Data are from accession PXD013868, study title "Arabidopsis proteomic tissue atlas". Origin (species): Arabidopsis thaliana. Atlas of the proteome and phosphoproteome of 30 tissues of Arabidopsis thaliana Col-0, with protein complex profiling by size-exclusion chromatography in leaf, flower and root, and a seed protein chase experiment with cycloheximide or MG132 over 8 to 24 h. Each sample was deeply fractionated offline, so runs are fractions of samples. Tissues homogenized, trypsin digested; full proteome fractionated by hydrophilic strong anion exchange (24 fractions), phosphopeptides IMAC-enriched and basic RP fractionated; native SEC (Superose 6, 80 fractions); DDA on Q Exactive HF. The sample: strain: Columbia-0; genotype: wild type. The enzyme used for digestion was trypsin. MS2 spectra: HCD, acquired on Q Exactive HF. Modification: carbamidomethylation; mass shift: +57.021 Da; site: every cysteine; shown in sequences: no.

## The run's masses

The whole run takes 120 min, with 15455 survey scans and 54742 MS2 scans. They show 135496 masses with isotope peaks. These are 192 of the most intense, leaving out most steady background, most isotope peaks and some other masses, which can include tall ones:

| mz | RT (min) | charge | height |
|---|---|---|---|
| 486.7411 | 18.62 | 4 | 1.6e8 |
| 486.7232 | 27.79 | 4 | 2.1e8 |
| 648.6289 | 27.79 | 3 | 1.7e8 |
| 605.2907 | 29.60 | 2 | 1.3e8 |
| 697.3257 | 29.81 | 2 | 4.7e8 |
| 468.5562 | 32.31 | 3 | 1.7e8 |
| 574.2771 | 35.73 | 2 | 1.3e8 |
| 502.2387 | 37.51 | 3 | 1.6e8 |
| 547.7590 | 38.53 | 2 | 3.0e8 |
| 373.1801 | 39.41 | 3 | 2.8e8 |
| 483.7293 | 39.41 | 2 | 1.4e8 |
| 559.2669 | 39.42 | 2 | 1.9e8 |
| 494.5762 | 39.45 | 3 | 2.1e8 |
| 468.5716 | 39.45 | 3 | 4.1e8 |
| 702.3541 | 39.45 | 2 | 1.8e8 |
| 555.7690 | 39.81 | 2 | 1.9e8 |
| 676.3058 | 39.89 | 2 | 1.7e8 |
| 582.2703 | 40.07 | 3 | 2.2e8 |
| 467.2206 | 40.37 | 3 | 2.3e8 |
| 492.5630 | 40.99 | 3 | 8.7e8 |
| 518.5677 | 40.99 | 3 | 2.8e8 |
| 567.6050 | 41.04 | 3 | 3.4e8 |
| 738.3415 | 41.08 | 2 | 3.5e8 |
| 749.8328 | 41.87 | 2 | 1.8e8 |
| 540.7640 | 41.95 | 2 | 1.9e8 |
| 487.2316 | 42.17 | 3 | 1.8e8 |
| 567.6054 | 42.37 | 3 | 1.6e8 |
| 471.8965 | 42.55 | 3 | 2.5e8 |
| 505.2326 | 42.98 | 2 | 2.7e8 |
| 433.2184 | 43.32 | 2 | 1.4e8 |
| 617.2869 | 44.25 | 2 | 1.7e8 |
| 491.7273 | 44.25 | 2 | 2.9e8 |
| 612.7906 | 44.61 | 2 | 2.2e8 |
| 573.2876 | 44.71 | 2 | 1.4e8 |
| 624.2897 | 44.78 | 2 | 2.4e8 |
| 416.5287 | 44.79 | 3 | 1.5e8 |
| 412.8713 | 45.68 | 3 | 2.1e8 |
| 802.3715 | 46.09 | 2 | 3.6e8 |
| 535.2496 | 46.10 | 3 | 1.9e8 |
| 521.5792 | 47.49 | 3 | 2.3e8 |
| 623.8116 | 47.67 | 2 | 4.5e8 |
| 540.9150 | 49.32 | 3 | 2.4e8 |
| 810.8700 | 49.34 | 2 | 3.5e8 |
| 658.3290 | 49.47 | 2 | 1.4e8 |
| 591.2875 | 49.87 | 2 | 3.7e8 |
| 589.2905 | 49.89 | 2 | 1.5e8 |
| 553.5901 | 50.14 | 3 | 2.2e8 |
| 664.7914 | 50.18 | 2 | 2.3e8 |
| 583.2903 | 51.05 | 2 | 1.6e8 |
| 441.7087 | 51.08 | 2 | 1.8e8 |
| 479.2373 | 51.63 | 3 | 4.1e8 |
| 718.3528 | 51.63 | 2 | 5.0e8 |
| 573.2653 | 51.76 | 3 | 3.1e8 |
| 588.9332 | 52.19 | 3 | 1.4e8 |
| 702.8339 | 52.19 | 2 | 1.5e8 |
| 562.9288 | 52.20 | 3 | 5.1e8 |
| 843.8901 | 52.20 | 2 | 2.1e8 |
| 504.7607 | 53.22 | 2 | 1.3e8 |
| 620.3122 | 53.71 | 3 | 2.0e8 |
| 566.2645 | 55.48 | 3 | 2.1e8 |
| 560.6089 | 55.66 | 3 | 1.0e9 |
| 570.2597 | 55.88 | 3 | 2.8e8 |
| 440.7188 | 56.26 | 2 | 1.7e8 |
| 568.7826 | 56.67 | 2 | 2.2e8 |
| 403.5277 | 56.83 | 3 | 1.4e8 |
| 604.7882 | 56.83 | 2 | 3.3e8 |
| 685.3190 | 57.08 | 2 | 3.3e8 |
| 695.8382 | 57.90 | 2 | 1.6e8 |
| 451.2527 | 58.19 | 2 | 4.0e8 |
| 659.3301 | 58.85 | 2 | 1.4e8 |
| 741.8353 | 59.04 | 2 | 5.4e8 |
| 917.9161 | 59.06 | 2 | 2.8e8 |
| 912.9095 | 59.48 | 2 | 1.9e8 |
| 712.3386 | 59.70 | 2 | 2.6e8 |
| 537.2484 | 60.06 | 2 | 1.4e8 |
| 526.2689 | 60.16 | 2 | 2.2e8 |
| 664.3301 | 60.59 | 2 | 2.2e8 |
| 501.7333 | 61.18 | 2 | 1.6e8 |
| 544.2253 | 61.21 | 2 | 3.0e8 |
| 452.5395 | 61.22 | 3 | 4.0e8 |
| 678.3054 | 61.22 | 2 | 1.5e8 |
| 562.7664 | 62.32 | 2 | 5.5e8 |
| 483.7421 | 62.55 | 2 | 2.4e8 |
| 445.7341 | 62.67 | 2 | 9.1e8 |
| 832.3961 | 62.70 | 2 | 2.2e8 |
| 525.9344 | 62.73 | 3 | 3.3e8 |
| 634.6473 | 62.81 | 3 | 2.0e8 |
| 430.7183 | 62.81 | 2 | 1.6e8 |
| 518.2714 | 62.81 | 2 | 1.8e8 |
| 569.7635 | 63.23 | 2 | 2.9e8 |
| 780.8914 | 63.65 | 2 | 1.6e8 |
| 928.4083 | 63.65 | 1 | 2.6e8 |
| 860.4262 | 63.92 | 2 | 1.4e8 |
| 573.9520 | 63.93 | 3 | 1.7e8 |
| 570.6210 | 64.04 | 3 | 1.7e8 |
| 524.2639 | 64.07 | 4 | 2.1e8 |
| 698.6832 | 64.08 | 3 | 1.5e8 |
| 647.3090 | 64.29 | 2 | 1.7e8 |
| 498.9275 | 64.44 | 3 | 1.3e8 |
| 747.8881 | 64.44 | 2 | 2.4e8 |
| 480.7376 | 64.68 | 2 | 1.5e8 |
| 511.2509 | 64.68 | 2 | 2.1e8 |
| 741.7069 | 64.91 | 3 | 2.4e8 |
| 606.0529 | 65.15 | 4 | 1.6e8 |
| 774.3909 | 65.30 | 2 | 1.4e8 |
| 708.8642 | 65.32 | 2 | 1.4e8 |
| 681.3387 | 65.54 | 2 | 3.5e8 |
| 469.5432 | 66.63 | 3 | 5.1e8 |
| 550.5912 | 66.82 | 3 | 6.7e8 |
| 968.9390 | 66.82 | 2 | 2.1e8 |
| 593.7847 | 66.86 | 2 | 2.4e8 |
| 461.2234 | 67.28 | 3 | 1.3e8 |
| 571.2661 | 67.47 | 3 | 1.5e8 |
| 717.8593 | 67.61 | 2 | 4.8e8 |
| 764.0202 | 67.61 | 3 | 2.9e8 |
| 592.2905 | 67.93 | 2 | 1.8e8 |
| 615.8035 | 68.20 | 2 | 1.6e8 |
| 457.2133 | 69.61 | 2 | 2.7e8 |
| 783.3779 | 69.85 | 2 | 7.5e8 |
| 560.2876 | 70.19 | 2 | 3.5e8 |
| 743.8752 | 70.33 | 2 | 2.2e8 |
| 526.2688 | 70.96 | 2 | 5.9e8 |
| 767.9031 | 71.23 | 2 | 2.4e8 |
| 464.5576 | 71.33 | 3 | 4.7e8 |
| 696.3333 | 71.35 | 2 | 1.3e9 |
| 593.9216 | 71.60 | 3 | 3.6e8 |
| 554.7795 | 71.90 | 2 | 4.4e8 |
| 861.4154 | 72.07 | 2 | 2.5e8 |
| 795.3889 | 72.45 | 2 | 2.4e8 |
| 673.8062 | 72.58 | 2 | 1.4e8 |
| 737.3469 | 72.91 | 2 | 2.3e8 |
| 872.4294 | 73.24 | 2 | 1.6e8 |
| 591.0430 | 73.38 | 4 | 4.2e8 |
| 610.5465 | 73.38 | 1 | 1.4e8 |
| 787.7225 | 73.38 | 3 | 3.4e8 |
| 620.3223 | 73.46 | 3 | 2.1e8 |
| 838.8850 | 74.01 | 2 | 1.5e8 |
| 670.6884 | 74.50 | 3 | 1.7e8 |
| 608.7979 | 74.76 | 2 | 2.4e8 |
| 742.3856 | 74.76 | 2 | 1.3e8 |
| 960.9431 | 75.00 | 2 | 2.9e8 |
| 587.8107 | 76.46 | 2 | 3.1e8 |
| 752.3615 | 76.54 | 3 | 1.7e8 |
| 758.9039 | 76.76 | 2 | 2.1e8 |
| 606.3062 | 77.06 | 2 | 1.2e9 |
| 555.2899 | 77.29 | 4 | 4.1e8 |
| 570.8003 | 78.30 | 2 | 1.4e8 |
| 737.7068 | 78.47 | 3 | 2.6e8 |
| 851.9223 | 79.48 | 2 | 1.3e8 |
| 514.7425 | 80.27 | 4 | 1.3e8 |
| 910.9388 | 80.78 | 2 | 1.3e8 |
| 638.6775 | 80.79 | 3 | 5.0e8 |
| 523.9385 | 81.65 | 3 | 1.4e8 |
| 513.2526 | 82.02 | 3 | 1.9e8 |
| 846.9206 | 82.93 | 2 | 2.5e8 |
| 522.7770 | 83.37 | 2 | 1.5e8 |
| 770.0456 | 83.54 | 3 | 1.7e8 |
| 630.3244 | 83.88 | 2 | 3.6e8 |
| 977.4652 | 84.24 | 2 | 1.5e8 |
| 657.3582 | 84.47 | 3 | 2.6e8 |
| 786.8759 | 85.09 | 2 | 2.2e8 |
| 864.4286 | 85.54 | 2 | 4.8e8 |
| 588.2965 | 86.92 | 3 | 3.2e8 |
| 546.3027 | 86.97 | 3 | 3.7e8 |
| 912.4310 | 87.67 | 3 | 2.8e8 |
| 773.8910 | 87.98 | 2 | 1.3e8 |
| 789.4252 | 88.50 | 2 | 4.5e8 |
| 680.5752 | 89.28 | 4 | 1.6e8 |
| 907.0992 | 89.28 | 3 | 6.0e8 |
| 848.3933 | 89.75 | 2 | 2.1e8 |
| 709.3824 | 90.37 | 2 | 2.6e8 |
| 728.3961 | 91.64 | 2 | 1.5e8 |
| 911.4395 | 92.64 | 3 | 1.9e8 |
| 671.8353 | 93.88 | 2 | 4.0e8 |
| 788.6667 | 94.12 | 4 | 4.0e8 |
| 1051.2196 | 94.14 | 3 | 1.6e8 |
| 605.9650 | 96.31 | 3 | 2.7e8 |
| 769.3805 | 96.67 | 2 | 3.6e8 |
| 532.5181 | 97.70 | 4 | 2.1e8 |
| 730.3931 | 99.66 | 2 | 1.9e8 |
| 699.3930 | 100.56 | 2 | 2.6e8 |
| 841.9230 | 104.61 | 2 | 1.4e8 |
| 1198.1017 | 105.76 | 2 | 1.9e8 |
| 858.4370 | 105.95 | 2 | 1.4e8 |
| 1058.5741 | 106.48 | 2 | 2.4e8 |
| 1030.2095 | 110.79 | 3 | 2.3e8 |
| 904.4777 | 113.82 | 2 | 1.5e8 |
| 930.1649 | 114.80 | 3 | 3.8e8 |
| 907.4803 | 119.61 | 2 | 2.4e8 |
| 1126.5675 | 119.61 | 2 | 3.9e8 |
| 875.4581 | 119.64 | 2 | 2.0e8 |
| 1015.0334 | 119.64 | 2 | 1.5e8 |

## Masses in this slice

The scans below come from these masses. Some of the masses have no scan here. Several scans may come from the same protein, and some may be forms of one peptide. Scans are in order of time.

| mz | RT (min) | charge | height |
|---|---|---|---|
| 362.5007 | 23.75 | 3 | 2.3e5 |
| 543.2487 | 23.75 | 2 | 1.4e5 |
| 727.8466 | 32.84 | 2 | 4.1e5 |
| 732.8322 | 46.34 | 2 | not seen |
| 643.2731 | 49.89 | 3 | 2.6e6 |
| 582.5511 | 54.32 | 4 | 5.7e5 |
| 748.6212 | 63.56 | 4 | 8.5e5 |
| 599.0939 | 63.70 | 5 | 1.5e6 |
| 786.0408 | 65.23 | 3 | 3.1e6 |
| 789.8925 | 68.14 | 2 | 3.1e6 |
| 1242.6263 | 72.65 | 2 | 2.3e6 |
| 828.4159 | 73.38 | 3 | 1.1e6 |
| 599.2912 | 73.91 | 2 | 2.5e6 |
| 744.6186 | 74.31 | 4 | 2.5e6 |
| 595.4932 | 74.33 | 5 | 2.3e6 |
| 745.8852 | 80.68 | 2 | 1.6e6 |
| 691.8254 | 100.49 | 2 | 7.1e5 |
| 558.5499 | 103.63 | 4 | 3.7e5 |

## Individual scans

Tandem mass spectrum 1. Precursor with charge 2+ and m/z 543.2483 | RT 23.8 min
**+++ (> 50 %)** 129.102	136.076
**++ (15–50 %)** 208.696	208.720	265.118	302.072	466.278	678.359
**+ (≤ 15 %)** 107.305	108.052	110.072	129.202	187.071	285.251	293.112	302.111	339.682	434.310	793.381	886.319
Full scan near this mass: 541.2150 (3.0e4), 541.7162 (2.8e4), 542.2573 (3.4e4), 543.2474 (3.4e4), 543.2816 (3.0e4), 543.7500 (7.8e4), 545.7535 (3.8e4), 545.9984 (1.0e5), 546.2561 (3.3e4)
Assignment: YEDPDYRK
P(correct): 90%
Protein: RING-type E3 ubiquitin transferase (AT9943_LOCUS12894, A0A7G2ERR4)
Fragment assignments: y1-H2O = 129.10 | Imm-Y = 136.08 | a2 = 265.12 | b2 = 293.11 | y5++ = 339.68 | y3 = 466.28 | y5 = 678.36 | y6 = 793.38

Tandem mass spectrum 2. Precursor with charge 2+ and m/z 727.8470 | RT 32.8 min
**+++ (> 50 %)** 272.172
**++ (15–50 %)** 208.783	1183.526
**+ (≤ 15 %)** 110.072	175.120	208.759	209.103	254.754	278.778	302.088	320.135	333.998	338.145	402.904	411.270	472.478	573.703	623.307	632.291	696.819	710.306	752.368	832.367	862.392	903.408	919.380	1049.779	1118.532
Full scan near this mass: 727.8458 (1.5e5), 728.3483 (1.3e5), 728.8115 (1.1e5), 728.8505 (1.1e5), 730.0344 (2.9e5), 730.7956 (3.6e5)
Assignment: HAETLAEASASDPR
P(correct): 99%
Protein: Uncharacterized protein AT4g32680 (F4D11.120, O65533)
Fragment assignments: Imm-H = 110.07 | y1 = 175.12 | b2 = 209.10 | y2 = 272.17 | b3-H2O = 320.14 | b3 = 338.15 | b6 = 623.31 | y6 = 632.29 | b7 = 752.37 | y8 = 832.37 | y9 = 903.41 | b12 = 1183.53

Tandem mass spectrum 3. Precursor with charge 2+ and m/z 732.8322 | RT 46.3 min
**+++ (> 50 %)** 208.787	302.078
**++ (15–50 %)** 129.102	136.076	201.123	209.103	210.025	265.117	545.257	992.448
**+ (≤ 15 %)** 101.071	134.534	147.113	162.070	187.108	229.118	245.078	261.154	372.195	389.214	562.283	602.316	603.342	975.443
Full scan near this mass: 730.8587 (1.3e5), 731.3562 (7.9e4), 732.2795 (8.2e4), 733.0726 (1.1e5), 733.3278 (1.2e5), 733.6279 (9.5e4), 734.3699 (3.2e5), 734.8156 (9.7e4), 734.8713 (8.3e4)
Assignment: EVDEQMMNVQNK
P(correct): 85%
Protein: Tubulin beta-9 chain (TUBB9, P29517)
Fragment assignments: Imm-Q = 101.07 | y1-H2O = 129.10 | y1 = 147.11 | a2 = 201.12 | b2 = 229.12 | y2 = 261.15 | y3-NH3 = 372.20 | y3 = 389.21 | y5 = 602.32 | y8-NH3 = 975.44 | y8 = 992.45

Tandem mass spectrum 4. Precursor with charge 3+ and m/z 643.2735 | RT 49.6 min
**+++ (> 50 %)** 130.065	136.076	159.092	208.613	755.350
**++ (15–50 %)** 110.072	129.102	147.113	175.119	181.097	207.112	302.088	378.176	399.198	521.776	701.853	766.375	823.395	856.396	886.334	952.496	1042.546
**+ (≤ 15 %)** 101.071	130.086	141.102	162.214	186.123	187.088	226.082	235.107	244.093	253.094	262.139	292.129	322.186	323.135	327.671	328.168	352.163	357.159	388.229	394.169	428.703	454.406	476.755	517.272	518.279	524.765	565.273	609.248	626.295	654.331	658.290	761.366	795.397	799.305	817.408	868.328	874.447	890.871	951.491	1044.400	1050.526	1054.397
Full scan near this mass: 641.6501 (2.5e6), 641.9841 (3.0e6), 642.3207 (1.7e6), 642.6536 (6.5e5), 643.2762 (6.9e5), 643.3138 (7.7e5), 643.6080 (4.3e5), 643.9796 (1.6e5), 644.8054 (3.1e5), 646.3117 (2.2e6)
Assignment: HM(+15.99)GLGGDDSWTPCVHDK
P(correct): 99%
Protein: beta-galactosidase (AT9943_LOCUS13609, A0A7G2EWN3)
Fragment assignments: Imm-H = 110.07 | y1-H2O = 129.10 | y1-NH3 = 130.09 | y1 = 147.11 | Imm-W = 159.09 | y2 = 262.14 | int(VHD) = 352.16 | int(PCV) = 357.16 | y6++ = 378.18 | y3 = 399.20 | y7++ = 428.70 | int(PCVHD) = 609.25 | y5 = 658.29 | y6 = 755.35 | b8 = 799.31 | y7 = 856.40 | b9-H2O = 868.33 | b9 = 886.33 | b10-H2O = 1054.40
Probably mixed in: ENPALQDEIEK (2+), giving b2 = 244.09 | y4 = 518.28 | y6 = 761.37 | y7 = 874.45 | y9 = 1042.55

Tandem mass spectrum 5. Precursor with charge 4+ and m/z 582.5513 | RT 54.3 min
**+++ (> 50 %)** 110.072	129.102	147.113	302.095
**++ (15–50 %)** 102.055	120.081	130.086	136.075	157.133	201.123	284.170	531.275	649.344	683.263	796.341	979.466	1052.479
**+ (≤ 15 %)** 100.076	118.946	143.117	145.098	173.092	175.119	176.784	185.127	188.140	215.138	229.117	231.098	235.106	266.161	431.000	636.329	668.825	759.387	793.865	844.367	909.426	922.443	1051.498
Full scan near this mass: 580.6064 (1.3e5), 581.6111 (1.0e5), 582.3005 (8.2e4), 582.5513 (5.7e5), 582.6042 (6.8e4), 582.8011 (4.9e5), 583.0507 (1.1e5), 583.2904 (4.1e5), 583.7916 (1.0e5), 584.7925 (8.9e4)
Assignment: ATHEEDLIKGQNIEVHLDHK via the M+1 peak
P(correct): 90%
Protein: beta-galactosidase (AT9943_LOCUS13609, A0A7G2EWN3)
Fragment assignments: Imm-E = 102.06 | Imm-H = 110.07 | y1-H2O = 129.10 | y1-NH3 = 130.09 | a2 = 145.10 | y1 = 147.11 | b2 = 173.09 | y2-H2O = 266.16 | y2 = 284.17 | y11-H2O++ = 636.33 | y5 = 649.34 | b12++ = 668.83 | b6 = 683.26 | b7 = 796.34 | b8 = 909.43

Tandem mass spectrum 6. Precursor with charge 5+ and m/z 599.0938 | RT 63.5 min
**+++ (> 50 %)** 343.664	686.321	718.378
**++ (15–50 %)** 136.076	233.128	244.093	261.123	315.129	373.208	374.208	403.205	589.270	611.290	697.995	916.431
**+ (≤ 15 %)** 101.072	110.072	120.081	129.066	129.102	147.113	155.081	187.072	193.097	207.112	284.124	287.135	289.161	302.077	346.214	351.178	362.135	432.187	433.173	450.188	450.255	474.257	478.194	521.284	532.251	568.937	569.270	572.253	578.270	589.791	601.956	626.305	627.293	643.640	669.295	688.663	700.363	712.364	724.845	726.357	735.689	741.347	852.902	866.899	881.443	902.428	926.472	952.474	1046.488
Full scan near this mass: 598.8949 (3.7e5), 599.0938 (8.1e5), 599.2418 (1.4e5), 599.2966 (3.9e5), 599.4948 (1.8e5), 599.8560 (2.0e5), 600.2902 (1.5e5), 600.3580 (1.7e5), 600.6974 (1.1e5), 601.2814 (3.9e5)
Assignment: AAAHVAIYEHNVGDM(+15.99)HVPYIVPGENGGR via the M+2 peak
P(correct): 98%
Protein: beta-galactosidase (AT9943_LOCUS13609, A0A7G2EWN3)
Fragment assignments: Imm-H = 110.07 | Imm-Y = 136.08 | int(PG) = 155.08 | int(GE) = 187.07 | int(PY-CO) = 233.13 | int(EN) = 244.09 | int(PY) = 261.12 | int(PGE) = 284.12 | y3 = 289.16 | y7++ = 343.66 | b4 = 351.18 | int(PYI) = 374.21 | y4 = 403.21 | b6 = 521.28 | y5 = 532.25 | b16+++ = 578.27 | y6 = 589.27 | b17+++ = 611.29 | b18+++ = 643.64 | y7-NH3 = 669.30 | y7 = 686.32 | y19+++ = 688.66 | b19+++ = 698.00 | b14++ = 724.85 | b20+++ = 735.69 | b16++ = 866.90 | y9-NH3 = 881.44 | b17++ = 916.43 | b9 = 926.47 | b19++ = 1046.49

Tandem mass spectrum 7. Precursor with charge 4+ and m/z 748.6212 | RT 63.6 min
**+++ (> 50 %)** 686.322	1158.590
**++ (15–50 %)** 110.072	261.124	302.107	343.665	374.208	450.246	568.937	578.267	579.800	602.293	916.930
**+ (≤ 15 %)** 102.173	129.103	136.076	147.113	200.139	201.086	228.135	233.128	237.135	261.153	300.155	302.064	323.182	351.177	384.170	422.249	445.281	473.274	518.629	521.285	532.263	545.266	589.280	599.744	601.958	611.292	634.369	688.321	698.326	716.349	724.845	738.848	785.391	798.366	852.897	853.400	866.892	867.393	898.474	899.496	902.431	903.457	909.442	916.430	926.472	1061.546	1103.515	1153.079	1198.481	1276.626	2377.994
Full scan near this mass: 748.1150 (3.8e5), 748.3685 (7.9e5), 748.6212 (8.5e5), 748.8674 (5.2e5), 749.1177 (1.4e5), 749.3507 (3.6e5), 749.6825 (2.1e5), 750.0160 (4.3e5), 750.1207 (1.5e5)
Assignment: AAAHVAIYEHNVGDM(+15.99)HVPYIVPGENGGR via the M+2 peak
P(correct): 99%
Protein: beta-galactosidase (AT9943_LOCUS13609, A0A7G2EWN3)
Fragment assignments: Imm-H = 110.07 | Imm-Y = 136.08 | int(PY-CO) = 233.13 | int(HV) = 237.14 | int(PY) = 261.12 | a4 = 323.18 | y7++ = 343.67 | b4 = 351.18 | int(PYI) = 374.21 | int(M(+15.99)HV) = 384.17 | a5 = 422.25 | b5 = 450.25 | int(VPYI) = 473.27 | b6 = 521.29 | b10++ = 532.26 | b16+++ = 578.27 | y11++ = 579.80 | b17+++ = 611.29 | b7 = 634.37 | y7 = 686.32 | b14-NH3++ = 716.35 | b14++ = 724.85 | y8 = 785.39 | b15++ = 798.37 | b16++ = 866.89 | b16++ iso1 = 867.39 | y9 = 898.47 | b17++ = 916.43 | b17++ iso1 = 916.93 | b9 = 926.47 | y10 = 1061.55 | y11 = 1158.59 | b12 = 1276.63

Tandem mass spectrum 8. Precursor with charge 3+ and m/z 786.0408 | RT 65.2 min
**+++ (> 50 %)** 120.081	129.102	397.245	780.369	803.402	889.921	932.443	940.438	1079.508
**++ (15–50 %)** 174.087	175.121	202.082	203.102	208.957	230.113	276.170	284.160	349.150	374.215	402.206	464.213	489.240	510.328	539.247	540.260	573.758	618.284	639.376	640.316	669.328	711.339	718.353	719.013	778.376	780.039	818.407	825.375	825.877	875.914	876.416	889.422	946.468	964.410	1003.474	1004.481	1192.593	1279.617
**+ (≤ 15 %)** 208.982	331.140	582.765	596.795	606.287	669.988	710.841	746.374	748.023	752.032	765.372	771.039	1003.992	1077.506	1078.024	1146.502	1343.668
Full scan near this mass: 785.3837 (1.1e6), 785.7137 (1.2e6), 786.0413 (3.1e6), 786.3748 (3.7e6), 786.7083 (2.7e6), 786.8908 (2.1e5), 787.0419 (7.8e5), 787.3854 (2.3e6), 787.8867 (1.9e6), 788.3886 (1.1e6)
Assignment: NSFKEDENLSLFEGKEDAQR
P(correct): 99%
Protein: Uncharacterized protein AT4g20720 (F21C20.70, Q9SVH5)
Fragment assignments: Imm-F = 120.08 | a2 = 174.09 | y1 = 175.12 | b2 = 202.08 | int(FK) = 276.17 | b3-H2O = 331.14 | b3 = 349.15 | y3 = 374.22 | y7++ = 402.21 | y4 = 489.24 | b9++ = 539.25 | y9++ = 540.26 | b10-H2O++ = 573.76 | b10++ = 582.77 | y10++ = 596.80 | b5 = 606.29 | y5 = 618.28 | y11++ = 640.32 | y17+++ = 669.99 | y18+++ = 719.01 | y6 = 746.37 | y19+++ = 748.02 | p-H2O+++ = 780.04 | p-NH3+++ = 780.37 | y7 = 803.40 | y14++ = 818.41 | y15++ = 875.91 | y15++ iso1 = 876.42 | y8 = 932.44 | y16++ = 940.44 | b8 = 964.41 | y17++ = 1004.48 | y18++ = 1078.02 | y9 = 1079.51 | b10-H2O = 1146.50 | y10 = 1192.59 | y11 = 1279.62

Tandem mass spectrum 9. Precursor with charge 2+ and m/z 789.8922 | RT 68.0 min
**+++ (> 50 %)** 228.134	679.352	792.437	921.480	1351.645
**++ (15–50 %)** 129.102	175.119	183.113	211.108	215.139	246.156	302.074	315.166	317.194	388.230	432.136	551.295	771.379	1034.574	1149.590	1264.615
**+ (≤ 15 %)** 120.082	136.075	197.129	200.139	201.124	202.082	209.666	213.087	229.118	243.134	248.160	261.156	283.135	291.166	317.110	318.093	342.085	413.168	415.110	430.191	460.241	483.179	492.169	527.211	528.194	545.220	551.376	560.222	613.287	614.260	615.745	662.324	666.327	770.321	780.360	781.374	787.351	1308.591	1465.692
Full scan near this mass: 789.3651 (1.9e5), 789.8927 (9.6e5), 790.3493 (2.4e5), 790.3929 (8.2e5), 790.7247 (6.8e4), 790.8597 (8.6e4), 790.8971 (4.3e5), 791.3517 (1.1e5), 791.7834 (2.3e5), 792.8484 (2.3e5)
Assignment: LNSDDLEIQYAAAR
P(correct): 99%
Protein: Proline iminopeptidase (PIP, P93732)
Fragment assignments: Imm-Y = 136.08 | y1 = 175.12 | a2 = 200.14 | int(DL-CO) = 201.12 | int(NS) = 202.08 | b2-NH3 = 211.11 | int(LE-CO) = 215.14 | b2 = 228.13 | int(DL) = 229.12 | int(LE) = 243.13 | y2 = 246.16 | b3 = 315.17 | int(NSD) = 317.11 | y3 = 317.19 | int(SDD) = 318.09 | y4 = 388.23 | b4-NH3 = 413.17 | b4 = 430.19 | int(NSDD) = 432.14 | b5-H2O = 527.21 | b5-NH3 = 528.19 | b5 = 545.22 | y5 = 551.30 | y6-NH3 = 662.32 | y6 = 679.35 | b7-NH3 = 770.32 | p-NH3++ = 781.37 | b7 = 787.35 | y7 = 792.44 | y8 = 921.48 | y10 = 1149.59 | y11 = 1264.62 | y12 = 1351.65 | y13 = 1465.69

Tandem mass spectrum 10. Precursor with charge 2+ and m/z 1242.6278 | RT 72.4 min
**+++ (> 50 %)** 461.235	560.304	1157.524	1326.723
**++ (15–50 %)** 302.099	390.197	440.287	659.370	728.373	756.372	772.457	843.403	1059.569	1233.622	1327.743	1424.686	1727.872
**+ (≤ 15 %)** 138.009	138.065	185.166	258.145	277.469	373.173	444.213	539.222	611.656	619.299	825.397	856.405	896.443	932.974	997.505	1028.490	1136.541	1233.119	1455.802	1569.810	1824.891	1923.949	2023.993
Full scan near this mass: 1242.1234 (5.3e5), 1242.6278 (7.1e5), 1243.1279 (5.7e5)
Assignment: IVYDAGHSANEPGISAELVVANEK via the M+1 peak
P(correct): 99%
Protein: Proline iminopeptidase (PIP, P93732)
Fragment assignments: a2 = 185.17 | y2-H2O = 258.15 | y3-NH3 = 373.17 | y3 = 390.20 | y4-NH3 = 444.21 | y4 = 461.24 | y5 = 560.30 | b6 = 619.30 | y6 = 659.37 | a7 = 728.37 | b7 = 756.37 | y7 = 772.46 | b8-H2O = 825.40 | b8 = 843.40 | b17++ = 856.41 | b9-H2O = 896.44 | y18++ = 932.97 | b10 = 1028.49 | y10 = 1059.57 | b11 = 1157.52 | p-H2O++ = 1233.12 | p-NH3++ = 1233.62 | y13 = 1326.72 | b14 = 1424.69 | y15 = 1569.81 | y17 = 1727.87 | b18 = 1824.89 | b19 = 1923.95

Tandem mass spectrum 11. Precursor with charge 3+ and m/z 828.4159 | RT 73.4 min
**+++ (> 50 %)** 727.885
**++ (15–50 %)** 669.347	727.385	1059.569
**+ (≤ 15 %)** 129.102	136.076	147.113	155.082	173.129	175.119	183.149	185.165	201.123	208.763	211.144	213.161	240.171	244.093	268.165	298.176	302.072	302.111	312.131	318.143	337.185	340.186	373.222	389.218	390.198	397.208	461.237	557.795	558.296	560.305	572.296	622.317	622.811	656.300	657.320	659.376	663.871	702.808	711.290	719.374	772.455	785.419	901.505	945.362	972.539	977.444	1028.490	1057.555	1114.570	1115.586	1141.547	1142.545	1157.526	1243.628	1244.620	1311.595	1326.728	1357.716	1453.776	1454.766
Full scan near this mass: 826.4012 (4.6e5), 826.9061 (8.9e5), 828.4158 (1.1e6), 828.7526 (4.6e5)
Assignment: IVYDAGHSANEPGISAELVVANEK
P(correct): 99%
Protein: Proline iminopeptidase (PIP, P93732)
Fragment assignments: y1-H2O = 129.10 | Imm-Y = 136.08 | y1 = 147.11 | a2 = 185.17 | b2 = 213.16 | int(DAG) = 244.09 | int(PGI) = 268.17 | y3 = 390.20 | int(EPGI) = 397.21 | y4 = 461.24 | y5 = 560.31 | b13++ = 656.30 | y6 = 659.38 | y13++ = 663.87 | y14-H2O++ = 719.37 | y7 = 772.46 | y15++ = 785.42 | y8 = 901.51 | y9 = 972.54 | b10 = 1028.49 | y10 = 1059.57 | b11 = 1157.53 | b13 = 1311.60 | y13 = 1326.73

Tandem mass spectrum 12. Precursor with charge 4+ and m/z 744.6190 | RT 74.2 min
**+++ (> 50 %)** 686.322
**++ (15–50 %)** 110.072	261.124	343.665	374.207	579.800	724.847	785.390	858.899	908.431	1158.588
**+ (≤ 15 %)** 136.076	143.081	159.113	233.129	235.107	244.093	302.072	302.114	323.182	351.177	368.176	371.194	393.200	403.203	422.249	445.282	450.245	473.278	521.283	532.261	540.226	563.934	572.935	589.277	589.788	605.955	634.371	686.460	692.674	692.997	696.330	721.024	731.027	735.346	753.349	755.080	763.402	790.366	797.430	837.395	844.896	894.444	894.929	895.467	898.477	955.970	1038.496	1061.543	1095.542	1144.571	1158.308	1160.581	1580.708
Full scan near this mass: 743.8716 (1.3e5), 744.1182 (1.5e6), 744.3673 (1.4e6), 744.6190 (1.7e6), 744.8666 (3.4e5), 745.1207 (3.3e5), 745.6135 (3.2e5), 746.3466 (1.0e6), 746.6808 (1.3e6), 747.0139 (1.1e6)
Assignment: AAAHVAIYEHNVGDMHVPYIVPGENGGR via the M+2 peak
P(correct): 99%
Protein: beta-galactosidase (AT9943_LOCUS13609, A0A7G2EWN3)
Fragment assignments: Imm-H = 110.07 | Imm-Y = 136.08 | b2 = 143.08 | int(PY-CO) = 233.13 | int(EN) = 244.09 | int(PY) = 261.12 | a4 = 323.18 | y7++ = 343.67 | b4 = 351.18 | int(MHV) = 368.18 | int(PYI) = 374.21 | y8++ = 393.20 | y4 = 403.20 | a5 = 422.25 | b5 = 450.25 | int(VPYI) = 473.28 | b6 = 521.28 | b10++ = 532.26 | b16+++ = 572.94 | y11++ = 579.80 | y6 = 589.28 | b17+++ = 605.96 | b7 = 634.37 | y7 = 686.32 | b19+++ = 692.67 | b14++ = 724.85 | y8 = 785.39 | b15++ = 790.37 | b8 = 797.43 | b16++ = 858.90 | y9 = 898.48 | b17++ = 908.43 | y18++ = 955.97 | b19++ = 1038.50 | y10 = 1061.54 | b21++ = 1144.57 | y11 = 1158.59

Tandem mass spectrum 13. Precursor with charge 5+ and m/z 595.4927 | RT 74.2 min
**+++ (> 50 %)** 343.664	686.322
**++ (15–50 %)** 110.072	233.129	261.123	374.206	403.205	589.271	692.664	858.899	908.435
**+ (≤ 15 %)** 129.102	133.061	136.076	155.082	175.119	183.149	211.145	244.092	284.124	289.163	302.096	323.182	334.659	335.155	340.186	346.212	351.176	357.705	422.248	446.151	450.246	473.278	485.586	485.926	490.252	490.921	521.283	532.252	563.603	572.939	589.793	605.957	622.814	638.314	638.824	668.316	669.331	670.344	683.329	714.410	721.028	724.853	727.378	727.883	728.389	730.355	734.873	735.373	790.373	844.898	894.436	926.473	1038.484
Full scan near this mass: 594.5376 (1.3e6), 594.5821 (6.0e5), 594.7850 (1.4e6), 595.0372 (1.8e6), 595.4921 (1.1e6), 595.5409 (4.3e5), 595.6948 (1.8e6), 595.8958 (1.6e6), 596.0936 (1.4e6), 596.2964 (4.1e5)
Assignment: AAAHVAIYEHNVGDMHVPYIVPGENGGR
P(correct): 99%
Protein: beta-galactosidase (AT9943_LOCUS13609, A0A7G2EWN3)
Fragment assignments: Imm-H = 110.07 | Imm-Y = 136.08 | int(PG) = 155.08 | y1 = 175.12 | int(PY-CO) = 233.13 | int(EN) = 244.09 | int(PY) = 261.12 | int(PGE) = 284.12 | y3 = 289.16 | a4 = 323.18 | y7-H2O++ = 334.66 | y7-NH3++ = 335.16 | y7++ = 343.66 | b4 = 351.18 | int(PYI) = 374.21 | y4 = 403.21 | a5 = 422.25 | b5 = 450.25 | int(VPYI) = 473.28 | b6 = 521.28 | y5 = 532.25 | b16+++ = 572.94 | y6 = 589.27 | b17+++ = 605.96 | b18+++ = 638.31 | b12++ = 638.82 | y7-H2O = 668.32 | y19+++ = 683.33 | y7 = 686.32 | b19+++ = 692.66 | b14++ = 724.85 | b20+++ = 730.36 | b15++ = 790.37 | b16++ = 858.90 | b17++ = 908.44 | b9 = 926.47 | b19++ = 1038.48

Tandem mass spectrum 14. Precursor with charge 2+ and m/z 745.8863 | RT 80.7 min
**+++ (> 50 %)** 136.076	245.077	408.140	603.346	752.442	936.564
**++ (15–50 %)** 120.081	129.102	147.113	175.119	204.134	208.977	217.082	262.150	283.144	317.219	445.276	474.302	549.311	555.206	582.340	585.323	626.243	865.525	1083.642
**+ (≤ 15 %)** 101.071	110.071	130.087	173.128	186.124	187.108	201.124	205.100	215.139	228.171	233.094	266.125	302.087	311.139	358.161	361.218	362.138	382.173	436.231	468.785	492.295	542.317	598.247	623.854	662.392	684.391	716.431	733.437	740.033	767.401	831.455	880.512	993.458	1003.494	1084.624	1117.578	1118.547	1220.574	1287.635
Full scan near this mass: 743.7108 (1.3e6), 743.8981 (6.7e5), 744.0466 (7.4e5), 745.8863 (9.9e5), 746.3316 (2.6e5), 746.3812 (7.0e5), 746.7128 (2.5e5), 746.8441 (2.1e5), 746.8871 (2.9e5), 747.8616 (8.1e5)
Assignment: DEYFALGLHQIGK
P(correct): 99%
Protein: Kinase family with ARM repeat domain-containing protein (CTEXP, F4II29)
Fragment assignments: Imm-Q = 101.07 | Imm-H = 110.07 | Imm-F = 120.08 | y1-H2O = 129.10 | y1-NH3 = 130.09 | Imm-Y = 136.08 | y1 = 147.11 | y2-H2O = 186.12 | y2-NH3 = 187.11 | y2 = 204.13 | a2 = 217.08 | b2 = 245.08 | int(HQ) = 266.13 | int(YF-CO) = 283.14 | int(YF) = 311.14 | y3 = 317.22 | int(YFA) = 382.17 | b3 = 408.14 | int(GLHQ) = 436.23 | y4 = 445.28 | y9++ = 468.79 | int(LHQI) = 492.30 | y10++ = 542.32 | b4 = 555.21 | y5 = 582.34 | a5 = 598.25 | y11++ = 623.85 | b5 = 626.24 | y7 = 752.44 | y8 = 865.53 | y9 = 936.56 | y10 = 1083.64 | b11 = 1287.64

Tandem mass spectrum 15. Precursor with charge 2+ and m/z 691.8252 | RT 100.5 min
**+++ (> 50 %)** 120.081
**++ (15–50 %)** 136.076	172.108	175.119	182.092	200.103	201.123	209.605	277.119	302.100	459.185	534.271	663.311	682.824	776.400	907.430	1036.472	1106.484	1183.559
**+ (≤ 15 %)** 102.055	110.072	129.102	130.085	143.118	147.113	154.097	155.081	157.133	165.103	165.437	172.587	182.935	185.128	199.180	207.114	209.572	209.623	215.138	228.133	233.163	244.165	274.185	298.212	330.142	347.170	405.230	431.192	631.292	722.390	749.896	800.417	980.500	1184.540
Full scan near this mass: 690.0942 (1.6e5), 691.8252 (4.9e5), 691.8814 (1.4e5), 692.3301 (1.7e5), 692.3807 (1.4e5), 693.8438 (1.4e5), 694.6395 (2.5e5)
Assignment: QAFEMLEEMVR
P(correct): 99%
Protein: hypothetical protein (AT9943_LOCUS16128, A0A7G2EZL9)
Fragment assignments: Imm-E = 102.06 | Imm-F = 120.08 | a2 = 172.11 | y1 = 175.12 | b2-H2O = 182.09 | b2 = 200.10 | y2 = 274.19 | int(FE) = 277.12 | b3-NH3 = 330.14 | b3 = 347.17 | y3 = 405.23 | b4-NH3 = 459.19 | y4 = 534.27 | y5 = 663.31 | p-H2O++ = 682.82 | y6 = 776.40 | y7 = 907.43 | y8 = 1036.47 | y9 = 1183.56

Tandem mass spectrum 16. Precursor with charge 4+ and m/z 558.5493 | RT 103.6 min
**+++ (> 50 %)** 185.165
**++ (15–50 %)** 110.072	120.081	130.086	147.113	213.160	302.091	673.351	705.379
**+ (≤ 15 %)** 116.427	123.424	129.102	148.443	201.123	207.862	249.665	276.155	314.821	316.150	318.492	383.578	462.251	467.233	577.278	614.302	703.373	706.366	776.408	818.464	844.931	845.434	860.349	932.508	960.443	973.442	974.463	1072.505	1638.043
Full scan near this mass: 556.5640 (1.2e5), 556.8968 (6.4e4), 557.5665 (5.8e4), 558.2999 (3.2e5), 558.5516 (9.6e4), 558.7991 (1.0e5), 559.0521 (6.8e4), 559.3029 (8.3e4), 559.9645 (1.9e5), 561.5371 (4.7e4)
Assignment: LVDTIHFMDILNLKDSVEK via the M+1 peak
P(correct): 99%
Protein: Kinase family with ARM repeat domain-containing protein (CTEXP, F4II29)
Fragment assignments: Imm-H = 110.07 | Imm-F = 120.08 | y1-H2O = 129.10 | y1-NH3 = 130.09 | y1 = 147.11 | a2 = 185.17 | b2 = 213.16 | y2 = 276.16 | int(VDT) = 316.15 | y4 = 462.25 | y5 = 577.28 | y17+++ = 673.35 | y6 = 705.38 | y18+++ = 706.37 | y13++ = 776.41 | y7 = 818.46 | y14++ = 844.93 | y14++ iso1 = 845.43 | y8 = 932.51 | b9 = 1072.51

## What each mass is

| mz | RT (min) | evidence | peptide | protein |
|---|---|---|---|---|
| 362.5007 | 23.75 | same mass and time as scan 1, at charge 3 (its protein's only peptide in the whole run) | YEDPDYRK | RING-type E3 ubiquitin transferase (A0A7G2ERR4) (rests on one peptide) |
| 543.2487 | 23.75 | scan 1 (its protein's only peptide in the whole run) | YEDPDYRK | RING-type E3 ubiquitin transferase (A0A7G2ERR4) (rests on one peptide) |
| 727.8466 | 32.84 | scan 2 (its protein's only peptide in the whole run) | HAETLAEASASDPR | F4D11.120 (rests on one peptide) |
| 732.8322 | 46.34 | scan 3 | EVDEQMMNVQNK | TUBB9 |
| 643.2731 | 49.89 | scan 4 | HM(+15.99)GLGGDDSWTPCVHDK | beta-galactosidase (A0A7G2EWN3) |
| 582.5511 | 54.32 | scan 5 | ATHEEDLIKGQNIEVHLDHK via the M+1 peak | beta-galactosidase (A0A7G2EWN3) |
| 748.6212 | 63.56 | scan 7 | AAAHVAIYEHNVGDM(+15.99)HVPYIVPGENGGR via the M+2 peak | beta-galactosidase (A0A7G2EWN3) |
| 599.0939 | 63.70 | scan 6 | AAAHVAIYEHNVGDM(+15.99)HVPYIVPGENGGR via the M+2 peak | beta-galactosidase (A0A7G2EWN3) |
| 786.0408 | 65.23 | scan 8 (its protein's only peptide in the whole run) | NSFKEDENLSLFEGKEDAQR | F21C20.70 (rests on one peptide) |
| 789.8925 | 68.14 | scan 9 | LNSDDLEIQYAAAR | PIP |
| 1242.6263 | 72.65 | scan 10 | IVYDAGHSANEPGISAELVVANEK via the M+1 peak | PIP |
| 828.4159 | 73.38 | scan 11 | IVYDAGHSANEPGISAELVVANEK | PIP |
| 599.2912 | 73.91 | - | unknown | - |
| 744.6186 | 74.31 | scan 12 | AAAHVAIYEHNVGDMHVPYIVPGENGGR via the M+2 peak | beta-galactosidase (A0A7G2EWN3) |
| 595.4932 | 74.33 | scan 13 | AAAHVAIYEHNVGDMHVPYIVPGENGGR | beta-galactosidase (A0A7G2EWN3) |
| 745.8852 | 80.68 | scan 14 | DEYFALGLHQIGK | CTEXP |
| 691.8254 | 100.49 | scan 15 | QAFEMLEEMVR | hypothetical protein (A0A7G2EZL9) |
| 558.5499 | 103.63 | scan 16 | LVDTIHFMDILNLKDSVEK via the M+1 peak | CTEXP |

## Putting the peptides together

- Scans 4, 5, 6, 7, 12 and 13: 3 peptides of beta-galactosidase (AT9943_LOCUS13609, A0A7G2EWN3). These scans cover residues 1005-1032 and 1074-1110 of its 1361 residues.
- Scans 9, 10 and 11: 2 peptides of Proline iminopeptidase (PIP, P93732). These scans cover residues 245-258 and 351-374 of its 380 residues.
- Scans 14 and 16: 2 peptides of Kinase family with ARM repeat domain-containing protein (CTEXP, F4II29). These scans cover residues 127-139 and 288-306 of its 798 residues.